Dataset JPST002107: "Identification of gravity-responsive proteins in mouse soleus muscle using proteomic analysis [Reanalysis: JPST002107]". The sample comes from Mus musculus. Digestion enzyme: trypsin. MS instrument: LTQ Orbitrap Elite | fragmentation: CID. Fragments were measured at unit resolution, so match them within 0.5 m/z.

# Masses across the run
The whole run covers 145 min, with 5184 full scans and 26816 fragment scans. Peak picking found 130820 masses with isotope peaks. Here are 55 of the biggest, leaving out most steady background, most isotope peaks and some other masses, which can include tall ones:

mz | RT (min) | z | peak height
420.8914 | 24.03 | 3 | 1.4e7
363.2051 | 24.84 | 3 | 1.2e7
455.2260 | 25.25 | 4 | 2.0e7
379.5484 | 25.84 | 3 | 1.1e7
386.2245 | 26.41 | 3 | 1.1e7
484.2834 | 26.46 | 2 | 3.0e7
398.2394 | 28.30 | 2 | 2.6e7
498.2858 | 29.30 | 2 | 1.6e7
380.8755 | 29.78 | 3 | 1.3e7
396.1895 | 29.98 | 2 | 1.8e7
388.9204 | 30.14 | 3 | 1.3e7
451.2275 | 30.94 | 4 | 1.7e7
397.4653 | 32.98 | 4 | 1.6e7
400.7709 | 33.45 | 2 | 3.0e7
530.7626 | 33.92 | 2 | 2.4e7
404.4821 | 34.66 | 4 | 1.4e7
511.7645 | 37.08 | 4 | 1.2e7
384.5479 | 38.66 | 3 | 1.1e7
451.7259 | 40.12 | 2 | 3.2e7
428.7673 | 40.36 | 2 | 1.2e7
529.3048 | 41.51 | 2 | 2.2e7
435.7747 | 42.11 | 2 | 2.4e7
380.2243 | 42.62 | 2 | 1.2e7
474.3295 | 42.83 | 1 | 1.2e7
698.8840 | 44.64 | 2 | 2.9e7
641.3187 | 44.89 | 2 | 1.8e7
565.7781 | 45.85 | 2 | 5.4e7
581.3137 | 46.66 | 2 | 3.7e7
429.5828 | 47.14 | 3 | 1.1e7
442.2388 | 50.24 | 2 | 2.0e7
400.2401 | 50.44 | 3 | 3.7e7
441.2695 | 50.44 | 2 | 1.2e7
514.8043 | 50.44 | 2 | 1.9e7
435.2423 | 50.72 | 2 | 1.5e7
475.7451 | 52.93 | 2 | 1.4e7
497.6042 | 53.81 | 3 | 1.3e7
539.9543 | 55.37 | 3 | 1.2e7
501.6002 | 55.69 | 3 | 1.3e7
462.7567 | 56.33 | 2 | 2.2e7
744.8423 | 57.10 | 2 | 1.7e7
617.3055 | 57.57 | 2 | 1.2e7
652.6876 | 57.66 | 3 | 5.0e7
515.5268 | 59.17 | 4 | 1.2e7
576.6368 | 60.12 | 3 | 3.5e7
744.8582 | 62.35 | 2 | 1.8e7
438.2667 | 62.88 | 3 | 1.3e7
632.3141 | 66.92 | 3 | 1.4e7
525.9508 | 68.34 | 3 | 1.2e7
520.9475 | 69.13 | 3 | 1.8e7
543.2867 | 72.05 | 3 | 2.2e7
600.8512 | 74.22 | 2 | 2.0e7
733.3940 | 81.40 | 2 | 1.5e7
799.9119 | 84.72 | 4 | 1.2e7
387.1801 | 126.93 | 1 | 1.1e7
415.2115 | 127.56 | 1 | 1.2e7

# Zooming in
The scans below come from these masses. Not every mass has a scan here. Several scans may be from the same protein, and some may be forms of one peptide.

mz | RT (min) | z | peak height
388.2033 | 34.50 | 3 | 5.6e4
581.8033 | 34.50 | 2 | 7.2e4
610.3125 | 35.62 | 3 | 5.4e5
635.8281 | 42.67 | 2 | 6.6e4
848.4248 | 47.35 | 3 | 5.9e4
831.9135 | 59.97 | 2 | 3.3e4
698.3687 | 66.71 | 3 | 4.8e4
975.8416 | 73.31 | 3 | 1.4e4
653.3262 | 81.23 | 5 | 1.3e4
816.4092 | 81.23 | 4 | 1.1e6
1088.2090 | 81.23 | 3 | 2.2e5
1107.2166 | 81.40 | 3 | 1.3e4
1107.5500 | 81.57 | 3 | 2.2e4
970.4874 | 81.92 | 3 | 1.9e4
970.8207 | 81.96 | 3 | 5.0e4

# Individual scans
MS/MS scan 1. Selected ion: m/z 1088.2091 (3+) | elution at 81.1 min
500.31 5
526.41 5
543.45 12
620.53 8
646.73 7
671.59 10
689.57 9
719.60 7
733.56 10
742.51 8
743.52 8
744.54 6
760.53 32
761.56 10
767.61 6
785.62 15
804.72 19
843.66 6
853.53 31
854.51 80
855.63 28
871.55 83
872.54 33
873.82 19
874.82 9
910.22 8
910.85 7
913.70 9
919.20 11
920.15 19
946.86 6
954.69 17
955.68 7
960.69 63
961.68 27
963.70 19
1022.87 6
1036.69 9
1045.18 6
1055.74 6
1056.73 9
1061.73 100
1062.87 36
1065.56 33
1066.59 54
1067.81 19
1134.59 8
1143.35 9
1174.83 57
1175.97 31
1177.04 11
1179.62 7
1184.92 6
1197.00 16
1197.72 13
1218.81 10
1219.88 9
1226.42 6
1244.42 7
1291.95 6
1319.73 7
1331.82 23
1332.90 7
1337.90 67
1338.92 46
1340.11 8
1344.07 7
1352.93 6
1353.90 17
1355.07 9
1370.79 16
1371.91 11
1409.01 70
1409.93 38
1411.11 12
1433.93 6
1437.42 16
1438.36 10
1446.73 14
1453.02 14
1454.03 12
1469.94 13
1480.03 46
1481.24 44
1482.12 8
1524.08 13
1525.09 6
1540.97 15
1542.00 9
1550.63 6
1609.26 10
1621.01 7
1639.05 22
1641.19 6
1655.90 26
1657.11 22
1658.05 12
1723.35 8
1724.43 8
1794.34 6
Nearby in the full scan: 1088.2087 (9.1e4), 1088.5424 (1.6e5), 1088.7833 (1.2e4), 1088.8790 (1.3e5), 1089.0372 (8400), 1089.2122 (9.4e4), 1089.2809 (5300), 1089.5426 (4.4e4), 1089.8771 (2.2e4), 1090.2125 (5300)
Explained peaks: y7+ at 760.53, y9+ at 960.69, y10+ at 1061.73, y11+ at 1174.83, y12+ at 1337.90, y13+ at 1409.01, y14+ at 1480.03, y15++ at 804.72, y23++ at 1197.00, b4+ at 543.45, b5+ at 671.59, b6+ at 742.51, b7+ at 871.55, b12+ at 1370.79, b13+ at 1469.94, b14+ at 1540.97, b15+ at 1655.90, b18++ at 963.70, b19++ at 1045.18, b25++ at 1352.93, b4-NH3+ at 526.41, b7-H2O+ at 853.53, b7-NH3+ at 854.51, b9-H2O+ at 1065.56, b9-NH3+ at 1066.59, b17-H2O++ at 919.20, b18-H2O++ at 954.69, b21-H2O++ at 1143.35, y7+ M+1 at 761.56, b7+ M+1 at 872.54, y9+ M+1 at 961.68, y10+ M+1 at 1062.87, y11+ M+1 at 1175.97, y12+ M+1 at 1338.92, b12+ M+1 at 1371.91, y13+ M+1 at 1409.93, b14+ M+1 at 1542.00
Putative IDs:
1. QREEQAEPDGTEVADKAAYLTSLNSADLLK (confident)
From: Myosin-4 (Myh4, Q5SX39)

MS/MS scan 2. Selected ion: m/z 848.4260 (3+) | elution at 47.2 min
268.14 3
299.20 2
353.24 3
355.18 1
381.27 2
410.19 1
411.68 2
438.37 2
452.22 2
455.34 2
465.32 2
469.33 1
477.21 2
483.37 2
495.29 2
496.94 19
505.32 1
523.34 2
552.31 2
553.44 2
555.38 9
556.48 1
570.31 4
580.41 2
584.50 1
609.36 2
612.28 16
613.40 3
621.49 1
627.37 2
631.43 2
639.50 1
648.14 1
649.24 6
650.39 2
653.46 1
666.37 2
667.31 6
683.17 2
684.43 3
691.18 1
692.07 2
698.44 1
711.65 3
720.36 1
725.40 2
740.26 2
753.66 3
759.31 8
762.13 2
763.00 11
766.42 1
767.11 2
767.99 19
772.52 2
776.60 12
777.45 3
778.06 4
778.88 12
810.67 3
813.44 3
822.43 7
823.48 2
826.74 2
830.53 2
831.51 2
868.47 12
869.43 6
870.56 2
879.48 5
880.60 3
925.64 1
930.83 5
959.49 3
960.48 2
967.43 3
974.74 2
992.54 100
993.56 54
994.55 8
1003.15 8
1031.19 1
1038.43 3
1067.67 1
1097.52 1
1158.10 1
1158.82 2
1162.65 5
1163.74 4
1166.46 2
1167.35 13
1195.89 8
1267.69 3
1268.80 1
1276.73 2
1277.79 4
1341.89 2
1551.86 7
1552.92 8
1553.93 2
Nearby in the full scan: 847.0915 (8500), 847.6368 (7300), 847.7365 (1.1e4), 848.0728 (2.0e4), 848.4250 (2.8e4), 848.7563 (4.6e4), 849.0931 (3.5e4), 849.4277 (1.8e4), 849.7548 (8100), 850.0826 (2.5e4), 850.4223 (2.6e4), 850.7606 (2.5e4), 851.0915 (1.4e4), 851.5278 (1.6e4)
Explained peaks: no assignments
Putative IDs: no peptide assigned

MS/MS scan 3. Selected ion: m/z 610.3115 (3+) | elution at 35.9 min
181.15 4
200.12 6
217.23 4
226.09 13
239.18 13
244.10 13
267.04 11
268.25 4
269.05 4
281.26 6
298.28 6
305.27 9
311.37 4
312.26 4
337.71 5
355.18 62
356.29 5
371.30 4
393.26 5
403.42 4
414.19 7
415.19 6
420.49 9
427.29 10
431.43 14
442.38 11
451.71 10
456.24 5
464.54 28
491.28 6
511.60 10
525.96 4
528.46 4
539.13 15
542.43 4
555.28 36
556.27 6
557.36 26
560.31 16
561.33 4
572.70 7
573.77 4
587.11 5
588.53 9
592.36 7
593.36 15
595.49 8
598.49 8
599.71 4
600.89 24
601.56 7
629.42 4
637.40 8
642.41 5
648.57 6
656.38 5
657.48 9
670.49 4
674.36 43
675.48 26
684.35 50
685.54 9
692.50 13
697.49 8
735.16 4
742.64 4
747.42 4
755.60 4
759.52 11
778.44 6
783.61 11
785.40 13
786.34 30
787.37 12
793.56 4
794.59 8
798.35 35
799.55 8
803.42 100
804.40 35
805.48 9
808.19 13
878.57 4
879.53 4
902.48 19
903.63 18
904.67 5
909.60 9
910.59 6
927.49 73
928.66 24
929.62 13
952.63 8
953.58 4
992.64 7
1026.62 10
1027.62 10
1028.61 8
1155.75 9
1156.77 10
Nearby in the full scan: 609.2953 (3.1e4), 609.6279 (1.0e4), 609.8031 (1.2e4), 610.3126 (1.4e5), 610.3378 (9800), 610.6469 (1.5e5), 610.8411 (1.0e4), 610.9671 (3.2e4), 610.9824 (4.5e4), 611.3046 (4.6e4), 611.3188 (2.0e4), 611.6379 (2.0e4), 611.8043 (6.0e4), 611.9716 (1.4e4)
Explained peaks: y4+ at 560.31, y5+ at 674.36, y5++ at 337.71, y6+ at 803.42, y7+ at 902.48, y7++ at 451.71, b3+ at 442.38, b4+ at 555.28, b5+ at 684.35, b6+ at 798.35, b7+ at 927.49, b7++ at 464.54, b8+ at 1026.62, y6-H2O+ at 785.40, y6-NH3+ at 786.34, b2-NH3+ at 239.18, b4+ M+1 at 556.27, y4+ M+1 at 561.33, b5+ M+1 at 685.54, b6+ M+1 at 799.55, y6+ M+1 at 804.40, b7+ M+1 at 928.66
Putative IDs:
1. VRE[Carbamidomethyl]LENEVENEQKR (possible)
2. [Carbamidomethyl]-VRELENEVENEQKR (unlikely)
From: Myosin-4 (Myh4, Q5SX39), if the peptide is right

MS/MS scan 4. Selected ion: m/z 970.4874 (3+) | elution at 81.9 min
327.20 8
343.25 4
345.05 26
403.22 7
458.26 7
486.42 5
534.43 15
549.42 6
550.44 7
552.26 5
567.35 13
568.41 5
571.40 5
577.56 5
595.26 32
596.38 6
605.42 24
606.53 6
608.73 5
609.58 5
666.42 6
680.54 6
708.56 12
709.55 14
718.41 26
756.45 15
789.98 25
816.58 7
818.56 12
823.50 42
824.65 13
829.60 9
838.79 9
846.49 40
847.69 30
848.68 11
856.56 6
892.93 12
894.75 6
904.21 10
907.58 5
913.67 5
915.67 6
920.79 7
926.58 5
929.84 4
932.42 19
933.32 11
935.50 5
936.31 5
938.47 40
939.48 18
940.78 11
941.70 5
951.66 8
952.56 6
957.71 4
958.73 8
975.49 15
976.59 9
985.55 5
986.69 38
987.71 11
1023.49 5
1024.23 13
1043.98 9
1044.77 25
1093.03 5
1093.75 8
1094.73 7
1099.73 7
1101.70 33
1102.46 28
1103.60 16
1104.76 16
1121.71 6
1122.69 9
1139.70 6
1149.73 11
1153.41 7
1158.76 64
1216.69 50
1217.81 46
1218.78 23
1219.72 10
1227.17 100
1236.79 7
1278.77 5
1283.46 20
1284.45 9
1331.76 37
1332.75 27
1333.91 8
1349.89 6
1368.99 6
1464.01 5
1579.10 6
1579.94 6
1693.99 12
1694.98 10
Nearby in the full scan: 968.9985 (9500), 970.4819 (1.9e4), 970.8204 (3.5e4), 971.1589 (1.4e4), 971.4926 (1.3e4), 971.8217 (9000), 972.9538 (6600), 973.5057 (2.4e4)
Explained peaks: y3+ at 403.22, y4+ at 534.43, y5+ at 605.42, y6+ at 718.41, y7+ at 846.49, y8+ at 975.49, y9+ at 1103.60, y10+ at 1216.69, y11+ at 1331.76, y11++ at 666.42, y14++ at 816.58, y17++ at 986.69, y18++ at 1043.98, y19++ at 1101.70, y22++ at 1283.46, y24+++ at 932.42, b3+ at 345.05, b4+ at 458.26, b5+ at 595.26, b7+ at 823.50, b8+ at 938.47, b10+ at 1122.69, b11+ at 1278.77, b14++ at 789.98, b16++ at 904.21, b3-H2O+ at 327.20, b18-H2O++ at 1023.49, a5+ at 567.35, b5+ M+1 at 596.38, y5+ M+1 at 606.53, b7+ M+1 at 824.65, b8+ M+1 at 939.48, y8+ M+1 at 976.59, y10+ M+1 at 1217.81, y11+ M+1 at 1332.75
Putative IDs:
1. DTQLHLDDALRGQDDLKEQLAMVER (confident)
From: Myosin-4 (Myh4, Q5SX39)

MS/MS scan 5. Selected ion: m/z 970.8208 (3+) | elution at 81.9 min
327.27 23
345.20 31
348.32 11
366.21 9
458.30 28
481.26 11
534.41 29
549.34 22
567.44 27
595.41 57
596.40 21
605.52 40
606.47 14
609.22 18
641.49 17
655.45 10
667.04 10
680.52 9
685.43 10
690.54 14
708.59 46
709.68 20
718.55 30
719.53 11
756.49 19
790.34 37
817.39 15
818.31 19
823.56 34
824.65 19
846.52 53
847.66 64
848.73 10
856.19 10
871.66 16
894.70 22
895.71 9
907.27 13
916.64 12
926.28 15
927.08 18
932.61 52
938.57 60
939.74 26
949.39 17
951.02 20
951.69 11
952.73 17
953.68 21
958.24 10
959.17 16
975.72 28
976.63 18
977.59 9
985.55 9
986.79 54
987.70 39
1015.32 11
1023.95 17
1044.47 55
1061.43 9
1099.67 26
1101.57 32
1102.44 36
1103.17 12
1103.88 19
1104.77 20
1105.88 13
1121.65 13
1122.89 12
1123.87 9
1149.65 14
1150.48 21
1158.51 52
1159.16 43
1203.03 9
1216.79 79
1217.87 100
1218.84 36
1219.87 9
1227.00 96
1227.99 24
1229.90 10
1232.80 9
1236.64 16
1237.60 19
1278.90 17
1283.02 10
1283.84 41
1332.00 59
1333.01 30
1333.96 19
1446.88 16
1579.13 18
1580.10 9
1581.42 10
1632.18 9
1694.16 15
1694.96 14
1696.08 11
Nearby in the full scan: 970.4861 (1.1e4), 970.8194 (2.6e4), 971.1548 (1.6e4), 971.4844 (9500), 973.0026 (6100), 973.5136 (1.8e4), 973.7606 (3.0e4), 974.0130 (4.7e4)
Explained peaks: y4+ at 534.41, y5+ at 605.52, y6+ at 718.55, y7+ at 846.52, y8+ at 975.72, y10+ at 1216.79, y10++ at 609.22, y11+ at 1332.00, y12+ at 1446.88, y15++ at 894.70, y17++ at 986.79, y18++ at 1044.47, y19++ at 1101.57, y20++ at 1158.51, y21++ at 1227.00, y24+++ at 932.61, b3+ at 345.20, b4+ at 458.30, b5+ at 595.41, b6+ at 708.59, b7+ at 823.56, b8+ at 938.57, b11+ at 1278.90, b14++ at 790.34, b15++ at 847.66, b3-H2O+ at 327.27, b6-H2O+ at 690.54, b17-H2O++ at 959.17, a5+ at 567.44, a6+ at 680.52, b5+ M+1 at 596.40, y5+ M+1 at 606.47, b6+ M+1 at 709.68, y6+ M+1 at 719.53, b7+ M+1 at 824.65, b8+ M+1 at 939.74, y8+ M+1 at 976.63, y11+ M+1 at 1333.01
Putative IDs:
1. DTQLHLDDALRGQDDLKEQLAMVER isolated at M+1 (likely)
2. DTQLHLDDALRGQ[Deamidated]DDLKEQLAMVER (unlikely)
From: Myosin-4 (Myh4, Q5SX39)

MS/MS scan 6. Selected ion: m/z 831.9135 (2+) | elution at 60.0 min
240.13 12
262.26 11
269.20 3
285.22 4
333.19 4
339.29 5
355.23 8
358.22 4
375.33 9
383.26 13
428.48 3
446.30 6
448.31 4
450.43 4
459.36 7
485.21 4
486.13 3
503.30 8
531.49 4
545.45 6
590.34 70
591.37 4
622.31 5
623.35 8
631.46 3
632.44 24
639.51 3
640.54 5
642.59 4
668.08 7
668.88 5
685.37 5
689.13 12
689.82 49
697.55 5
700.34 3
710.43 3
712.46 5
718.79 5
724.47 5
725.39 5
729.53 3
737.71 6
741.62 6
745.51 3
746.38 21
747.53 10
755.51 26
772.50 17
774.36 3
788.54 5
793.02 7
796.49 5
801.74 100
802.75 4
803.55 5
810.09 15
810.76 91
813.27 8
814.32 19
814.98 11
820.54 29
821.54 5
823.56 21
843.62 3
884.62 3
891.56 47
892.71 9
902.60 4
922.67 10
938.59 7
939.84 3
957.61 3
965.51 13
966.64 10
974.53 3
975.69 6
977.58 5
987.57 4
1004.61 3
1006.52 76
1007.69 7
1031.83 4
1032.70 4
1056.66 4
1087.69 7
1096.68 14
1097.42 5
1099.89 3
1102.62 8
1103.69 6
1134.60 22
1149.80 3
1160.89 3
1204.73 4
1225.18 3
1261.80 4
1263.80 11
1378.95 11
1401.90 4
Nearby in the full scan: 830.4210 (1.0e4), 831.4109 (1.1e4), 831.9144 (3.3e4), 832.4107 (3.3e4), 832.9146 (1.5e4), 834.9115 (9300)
Explained peaks: y2+ at 262.26, y3+ at 375.33, y4+ at 503.30, y5+ at 590.34, y7+ at 820.54, y8+ at 891.56, y9+ at 1006.52, y10+ at 1134.60, y11+ at 1263.80, y11++ at 632.44, y12+ at 1378.95, y13++ at 746.38, b2+ at 285.22, b6+ at 772.50, b7+ at 843.62, b8+ at 974.53, b12+ at 1401.90, y7-NH3+ at 803.55, b3-NH3+ at 383.26, b5-H2O+ at 639.51, b5-NH3+ at 640.54, b6-NH3+ at 755.51, b8-NH3+ at 957.61, b9-NH3+ at 1056.66, y12++ or y6+ at 689.82, y5+ M+1 at 591.37, y7+ M+1 at 821.54, y8+ M+1 at 892.71, y9+ M+1 at 1007.69
Putative IDs:
1. [Carbamyl]-QLDEKDAMVSQLSR (probable)
From: Myosin-4 (Myh4, Q5SX39)

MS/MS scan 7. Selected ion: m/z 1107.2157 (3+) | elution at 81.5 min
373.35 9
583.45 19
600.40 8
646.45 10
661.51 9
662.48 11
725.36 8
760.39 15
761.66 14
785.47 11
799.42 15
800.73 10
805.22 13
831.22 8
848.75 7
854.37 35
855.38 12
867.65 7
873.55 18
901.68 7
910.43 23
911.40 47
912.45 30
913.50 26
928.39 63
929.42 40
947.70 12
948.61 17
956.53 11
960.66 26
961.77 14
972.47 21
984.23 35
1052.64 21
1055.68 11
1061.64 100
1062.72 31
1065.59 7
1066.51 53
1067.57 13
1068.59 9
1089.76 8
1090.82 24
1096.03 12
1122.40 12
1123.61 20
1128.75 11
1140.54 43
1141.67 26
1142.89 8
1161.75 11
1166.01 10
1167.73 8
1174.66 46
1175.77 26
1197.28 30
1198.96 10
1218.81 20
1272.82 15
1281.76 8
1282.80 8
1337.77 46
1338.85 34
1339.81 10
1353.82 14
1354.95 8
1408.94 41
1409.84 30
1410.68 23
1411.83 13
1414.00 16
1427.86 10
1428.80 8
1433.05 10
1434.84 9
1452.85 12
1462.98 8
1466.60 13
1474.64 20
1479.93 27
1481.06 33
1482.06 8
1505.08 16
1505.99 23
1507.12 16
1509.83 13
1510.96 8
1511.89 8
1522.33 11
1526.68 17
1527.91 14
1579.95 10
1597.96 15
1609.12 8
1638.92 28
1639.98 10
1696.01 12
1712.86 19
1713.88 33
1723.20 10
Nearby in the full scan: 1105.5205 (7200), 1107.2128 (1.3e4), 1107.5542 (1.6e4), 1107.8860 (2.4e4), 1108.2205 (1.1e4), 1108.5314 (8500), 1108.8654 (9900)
Explained peaks: y3+ at 373.35, y6+ at 646.45, y7+ at 760.39, y8+ at 873.55, y9+ at 960.66, y10+ at 1061.64, y11+ at 1174.66, y12+ at 1337.77, y13+ at 1408.94, y14+ at 1479.93, y21++ at 1090.82, b4+ at 600.40, b6+ at 799.42, b7+ at 928.39, b9+ at 1140.54, b13+ at 1526.68, b15+ at 1712.86, b17++ at 956.53, b23+++ at 854.37, b27++ at 1474.64, y14-NH3+ at 1462.98, y26-H2O+++ at 901.68, b7-H2O+ at 910.43, b7-NH3+ at 911.40, b9-NH3+ at 1123.61, b7-NH3+ M+1 at 912.45, b7+ M+1 at 929.42, y9+ M+1 at 961.77, y10+ M+1 at 1062.72, b9+ M+1 at 1141.67, y11+ M+1 at 1175.77, y12+ M+1 at 1338.85, y13+ M+1 at 1409.84
Putative IDs:
1. [Carbamidomethyl]-QREEQAEPDGTEVADKAAYLTSLNSADLLK (possible)
2. QREEQAE[Carbamidomethyl]PDGTEVADKAAYLTSLNSADLLK (unlikely)
3. QRE[Carbamidomethyl]EQAEPDGTEVADKAAYLTSLNSADLLK (unlikely)
4. QREE[Carbamidomethyl]QAEPDGTEVADKAAYLTSLNSADLLK (unlikely)
From: Myosin-4 (Myh4, Q5SX39), if the peptide is right

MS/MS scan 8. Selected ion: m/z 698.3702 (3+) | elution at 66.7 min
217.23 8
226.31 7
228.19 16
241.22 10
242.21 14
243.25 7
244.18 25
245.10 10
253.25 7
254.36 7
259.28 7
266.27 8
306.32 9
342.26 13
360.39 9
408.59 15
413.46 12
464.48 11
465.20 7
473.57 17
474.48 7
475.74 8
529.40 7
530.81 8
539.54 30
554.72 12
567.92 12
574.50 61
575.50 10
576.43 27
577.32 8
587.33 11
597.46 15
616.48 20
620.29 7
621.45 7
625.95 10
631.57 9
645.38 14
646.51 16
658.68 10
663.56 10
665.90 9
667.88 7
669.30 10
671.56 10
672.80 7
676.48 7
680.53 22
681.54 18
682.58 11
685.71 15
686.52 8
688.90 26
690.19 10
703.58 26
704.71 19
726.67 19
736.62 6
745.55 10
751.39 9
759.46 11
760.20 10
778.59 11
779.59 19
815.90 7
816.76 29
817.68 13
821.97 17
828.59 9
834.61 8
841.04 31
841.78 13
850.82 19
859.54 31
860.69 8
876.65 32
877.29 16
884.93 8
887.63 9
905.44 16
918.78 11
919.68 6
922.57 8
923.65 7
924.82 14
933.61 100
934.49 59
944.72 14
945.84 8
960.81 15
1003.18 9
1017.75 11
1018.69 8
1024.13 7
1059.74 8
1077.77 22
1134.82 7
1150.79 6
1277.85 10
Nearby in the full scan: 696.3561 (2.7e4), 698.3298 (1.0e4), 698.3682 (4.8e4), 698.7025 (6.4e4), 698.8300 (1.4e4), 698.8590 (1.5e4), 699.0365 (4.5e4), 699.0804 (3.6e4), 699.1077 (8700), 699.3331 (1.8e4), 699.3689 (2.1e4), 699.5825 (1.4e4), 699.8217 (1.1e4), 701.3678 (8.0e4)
Explained peaks: y2+ at 360.39, y3+ at 473.57, y4+ at 574.50, y5+ at 703.58, y6+ at 816.76, y7+ at 944.72, y8+ at 1059.74, y9++ at 587.33, y12++ at 759.46, y13++ at 841.04, y14++ at 876.65, y15++ at 933.61, b2+ at 228.19, b4+ at 413.46, b5+ at 576.43, b7+ at 834.61, b11+ at 1277.85, b3+ or y2-H2O+ at 342.26, y3+ M+1 at 474.48, b5+ M+1 at 577.32, y6+ M+1 at 817.68, y7+ M+1 at 945.84
Putative IDs:
1. VKNAYEESLDQLETLK[Carbamidomethyl]R (likely)
From: Myosin-4 (Myh4, Q5SX39), if the peptide is right

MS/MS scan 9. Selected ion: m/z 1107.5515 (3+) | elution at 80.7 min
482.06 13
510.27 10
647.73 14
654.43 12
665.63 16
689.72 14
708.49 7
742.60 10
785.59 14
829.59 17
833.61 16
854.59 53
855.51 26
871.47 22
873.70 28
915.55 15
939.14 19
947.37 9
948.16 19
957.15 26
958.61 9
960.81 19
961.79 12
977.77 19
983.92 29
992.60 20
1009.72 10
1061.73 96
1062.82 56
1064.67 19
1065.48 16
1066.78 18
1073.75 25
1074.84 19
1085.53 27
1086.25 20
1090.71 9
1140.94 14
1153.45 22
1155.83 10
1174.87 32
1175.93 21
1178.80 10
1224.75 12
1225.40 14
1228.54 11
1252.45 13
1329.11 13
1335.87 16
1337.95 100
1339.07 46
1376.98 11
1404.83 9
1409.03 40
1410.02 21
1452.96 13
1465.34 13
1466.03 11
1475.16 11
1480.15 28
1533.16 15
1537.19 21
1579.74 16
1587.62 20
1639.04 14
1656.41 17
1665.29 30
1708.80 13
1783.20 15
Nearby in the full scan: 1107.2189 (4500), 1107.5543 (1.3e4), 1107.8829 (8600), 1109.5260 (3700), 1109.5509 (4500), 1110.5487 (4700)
Explained peaks: y8+ at 873.70, y9+ at 960.81, y10+ at 1061.73, y11+ at 1174.87, y12+ at 1337.95, y13+ at 1409.03, y15++ at 833.61, b7+ at 871.47, b17++ at 957.15, b18++ at 992.60, b27++ at 1475.16, b5-NH3+ at 654.43, b17-H2O++ at 948.16, b27-H2O++ at 1466.03, b6+ or y7-H2O+ at 742.60, b7-NH3+ or b23+++ at 854.59, b22++ or b11-NH3+ at 1224.75, y9+ M+1 at 961.79, y10+ M+1 at 1062.82, y11+ M+1 at 1175.93, y12+ M+1 at 1339.07, y13+ M+1 at 1410.02
Putative IDs:
1. QREEQAEPDGTEVADK[Carboxymethyl]AAYLTSLNSADLLK (unlikely)
From: Myosin-4 (Myh4, Q5SX39), if the peptide is right

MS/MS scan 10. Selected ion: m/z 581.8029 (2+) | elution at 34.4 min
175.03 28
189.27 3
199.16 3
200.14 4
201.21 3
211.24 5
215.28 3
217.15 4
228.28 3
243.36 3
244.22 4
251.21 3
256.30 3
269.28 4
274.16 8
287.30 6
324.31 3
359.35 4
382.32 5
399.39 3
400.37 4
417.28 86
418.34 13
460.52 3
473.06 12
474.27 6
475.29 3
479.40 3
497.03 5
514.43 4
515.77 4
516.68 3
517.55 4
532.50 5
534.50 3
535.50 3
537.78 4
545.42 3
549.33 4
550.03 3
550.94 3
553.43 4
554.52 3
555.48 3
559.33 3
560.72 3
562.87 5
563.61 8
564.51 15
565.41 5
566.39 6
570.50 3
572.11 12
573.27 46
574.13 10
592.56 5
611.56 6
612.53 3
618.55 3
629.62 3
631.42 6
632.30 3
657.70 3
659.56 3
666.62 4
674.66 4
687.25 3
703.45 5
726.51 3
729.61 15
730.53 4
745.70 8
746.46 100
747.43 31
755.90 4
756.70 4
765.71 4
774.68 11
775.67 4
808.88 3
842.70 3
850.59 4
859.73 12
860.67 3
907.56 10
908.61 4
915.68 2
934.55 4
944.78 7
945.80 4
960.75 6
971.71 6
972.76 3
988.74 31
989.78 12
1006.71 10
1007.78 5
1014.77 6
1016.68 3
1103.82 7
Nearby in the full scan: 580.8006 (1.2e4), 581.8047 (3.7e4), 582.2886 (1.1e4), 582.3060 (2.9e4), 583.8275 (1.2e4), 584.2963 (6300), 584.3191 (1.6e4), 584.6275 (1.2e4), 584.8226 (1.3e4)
Explained peaks: y1+ at 175.03, y3+ at 417.28, y4+ at 532.50, y6+ at 703.45, y7+ at 850.59, y8+ at 907.56, y9+ at 1006.71, b2+ at 256.30, b4+ at 460.52, b6+ at 631.42, b7+ at 746.46, b8+ at 859.73, b9+ at 988.74, y2-NH3+ at 287.30, y3-H2O+ at 399.39, y3-NH3+ at 400.37, b7-NH3+ at 729.61, a2+ at 228.28, prec-H2O++ at 573.27, y3+ M+1 at 418.34, b6+ M+1 at 632.30, b7-NH3+ M+1 at 730.53, b7+ M+1 at 747.43, b8+ M+1 at 860.67, y8+ M+1 at 908.61, b9+ M+1 at 989.78, y9+ M+1 at 1007.78
Putative IDs:
1. RVGFGNDLER (confident)
From: Myomesin-3 (Myom3, A2ABU4)

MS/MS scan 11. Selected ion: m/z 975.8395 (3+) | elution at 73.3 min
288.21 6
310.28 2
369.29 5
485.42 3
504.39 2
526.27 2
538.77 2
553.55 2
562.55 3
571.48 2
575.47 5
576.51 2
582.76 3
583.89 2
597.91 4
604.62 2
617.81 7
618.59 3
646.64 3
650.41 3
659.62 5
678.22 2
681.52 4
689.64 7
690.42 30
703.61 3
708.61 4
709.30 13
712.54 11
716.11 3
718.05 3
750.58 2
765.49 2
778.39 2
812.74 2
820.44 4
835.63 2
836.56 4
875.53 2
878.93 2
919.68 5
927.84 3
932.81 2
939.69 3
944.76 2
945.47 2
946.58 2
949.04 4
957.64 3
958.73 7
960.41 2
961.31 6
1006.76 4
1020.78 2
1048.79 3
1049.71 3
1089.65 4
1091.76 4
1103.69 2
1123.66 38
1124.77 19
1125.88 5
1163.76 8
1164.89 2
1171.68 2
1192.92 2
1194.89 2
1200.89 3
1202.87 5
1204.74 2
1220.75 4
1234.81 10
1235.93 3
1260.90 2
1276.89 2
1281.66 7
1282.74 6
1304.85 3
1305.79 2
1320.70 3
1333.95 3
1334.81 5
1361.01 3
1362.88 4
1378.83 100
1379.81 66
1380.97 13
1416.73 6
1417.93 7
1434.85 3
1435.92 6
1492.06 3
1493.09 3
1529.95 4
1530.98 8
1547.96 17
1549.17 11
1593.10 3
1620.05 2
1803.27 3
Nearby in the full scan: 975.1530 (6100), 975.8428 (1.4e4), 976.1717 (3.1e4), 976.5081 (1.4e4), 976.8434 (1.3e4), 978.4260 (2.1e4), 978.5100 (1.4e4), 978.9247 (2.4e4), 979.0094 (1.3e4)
Explained peaks: y4+ at 504.39, y5+ at 575.47, y6+ at 712.54, y10+ at 1123.66, y12+ at 1281.66, y13+ at 1378.83, y14+ at 1492.06, y15+ at 1593.10, y18++ at 939.69, b8+ at 919.68, b9+ at 1048.79, b10+ at 1163.76, b11+ at 1234.81, b12+ at 1333.95, b13+ at 1434.85, b13++ at 718.05, b14+ at 1547.96, b13-H2O++ at 709.30, b14-H2O+ at 1529.95, y5+ M+1 at 576.51, y10+ M+1 at 1124.77, b10+ M+1 at 1164.89, b11+ M+1 at 1235.93, y12+ M+1 at 1282.74, y13+ M+1 at 1379.81, y14+ M+1 at 1493.09
Putative IDs:
1. ITISKNDFEDAVTIPSAPTNVHASEIR (confident)
From: Myomesin-3 (Myom3, A2ABU4)

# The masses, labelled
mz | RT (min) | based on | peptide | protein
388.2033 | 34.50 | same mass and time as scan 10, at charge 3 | RVGFGNDLER | Myom3
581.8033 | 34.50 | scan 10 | RVGFGNDLER | Myom3
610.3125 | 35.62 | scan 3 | VRE[Carbamidomethyl]LENEVENEQKR (uncertain) | Myh4, if the peptide is right
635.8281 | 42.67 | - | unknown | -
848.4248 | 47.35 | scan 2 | unknown | -
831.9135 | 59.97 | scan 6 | [Carbamyl]-QLDEKDAMVSQLSR | Myh4
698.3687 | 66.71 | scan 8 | VKNAYEESLDQLETLK[Carbamidomethyl]R (uncertain) | Myh4, if the peptide is right
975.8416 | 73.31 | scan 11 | ITISKNDFEDAVTIPSAPTNVHASEIR | Myom3
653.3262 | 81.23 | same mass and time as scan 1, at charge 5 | QREEQAEPDGTEVADKAAYLTSLNSADLLK | Myh4
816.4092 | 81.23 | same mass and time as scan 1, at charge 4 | QREEQAEPDGTEVADKAAYLTSLNSADLLK | Myh4
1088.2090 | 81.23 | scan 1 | QREEQAEPDGTEVADKAAYLTSLNSADLLK | Myh4
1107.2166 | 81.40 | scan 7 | [Carbamidomethyl]-QREEQAEPDGTEVADKAAYLTSLNSADLLK (only a guess) | Myh4, if the peptide is right
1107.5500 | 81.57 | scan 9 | QREEQAEPDGTEVADK[Carboxymethyl]AAYLTSLNSADLLK (only a guess) | Myh4, if the peptide is right
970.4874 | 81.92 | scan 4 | DTQLHLDDALRGQDDLKEQLAMVER | Myh4
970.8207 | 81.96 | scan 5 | DTQLHLDDALRGQDDLKEQLAMVER isolated at M+1 (modification uncertain) | Myh4

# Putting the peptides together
- Scans 1, 4, 5 and 6: 3 peptides of Myosin-4 (Myh4, Q5SX39). These scans cover residues 371-400, 1294-1307 and 1656-1680 of its 1939 residues. Scans 3, 7, 8 and 9 may belong here too.
- Scans 10 and 11: 2 peptides of Myomesin-3 (Myom3, A2ABU4). These scans cover residues 101-110 and 488-514 of its 1439 residues.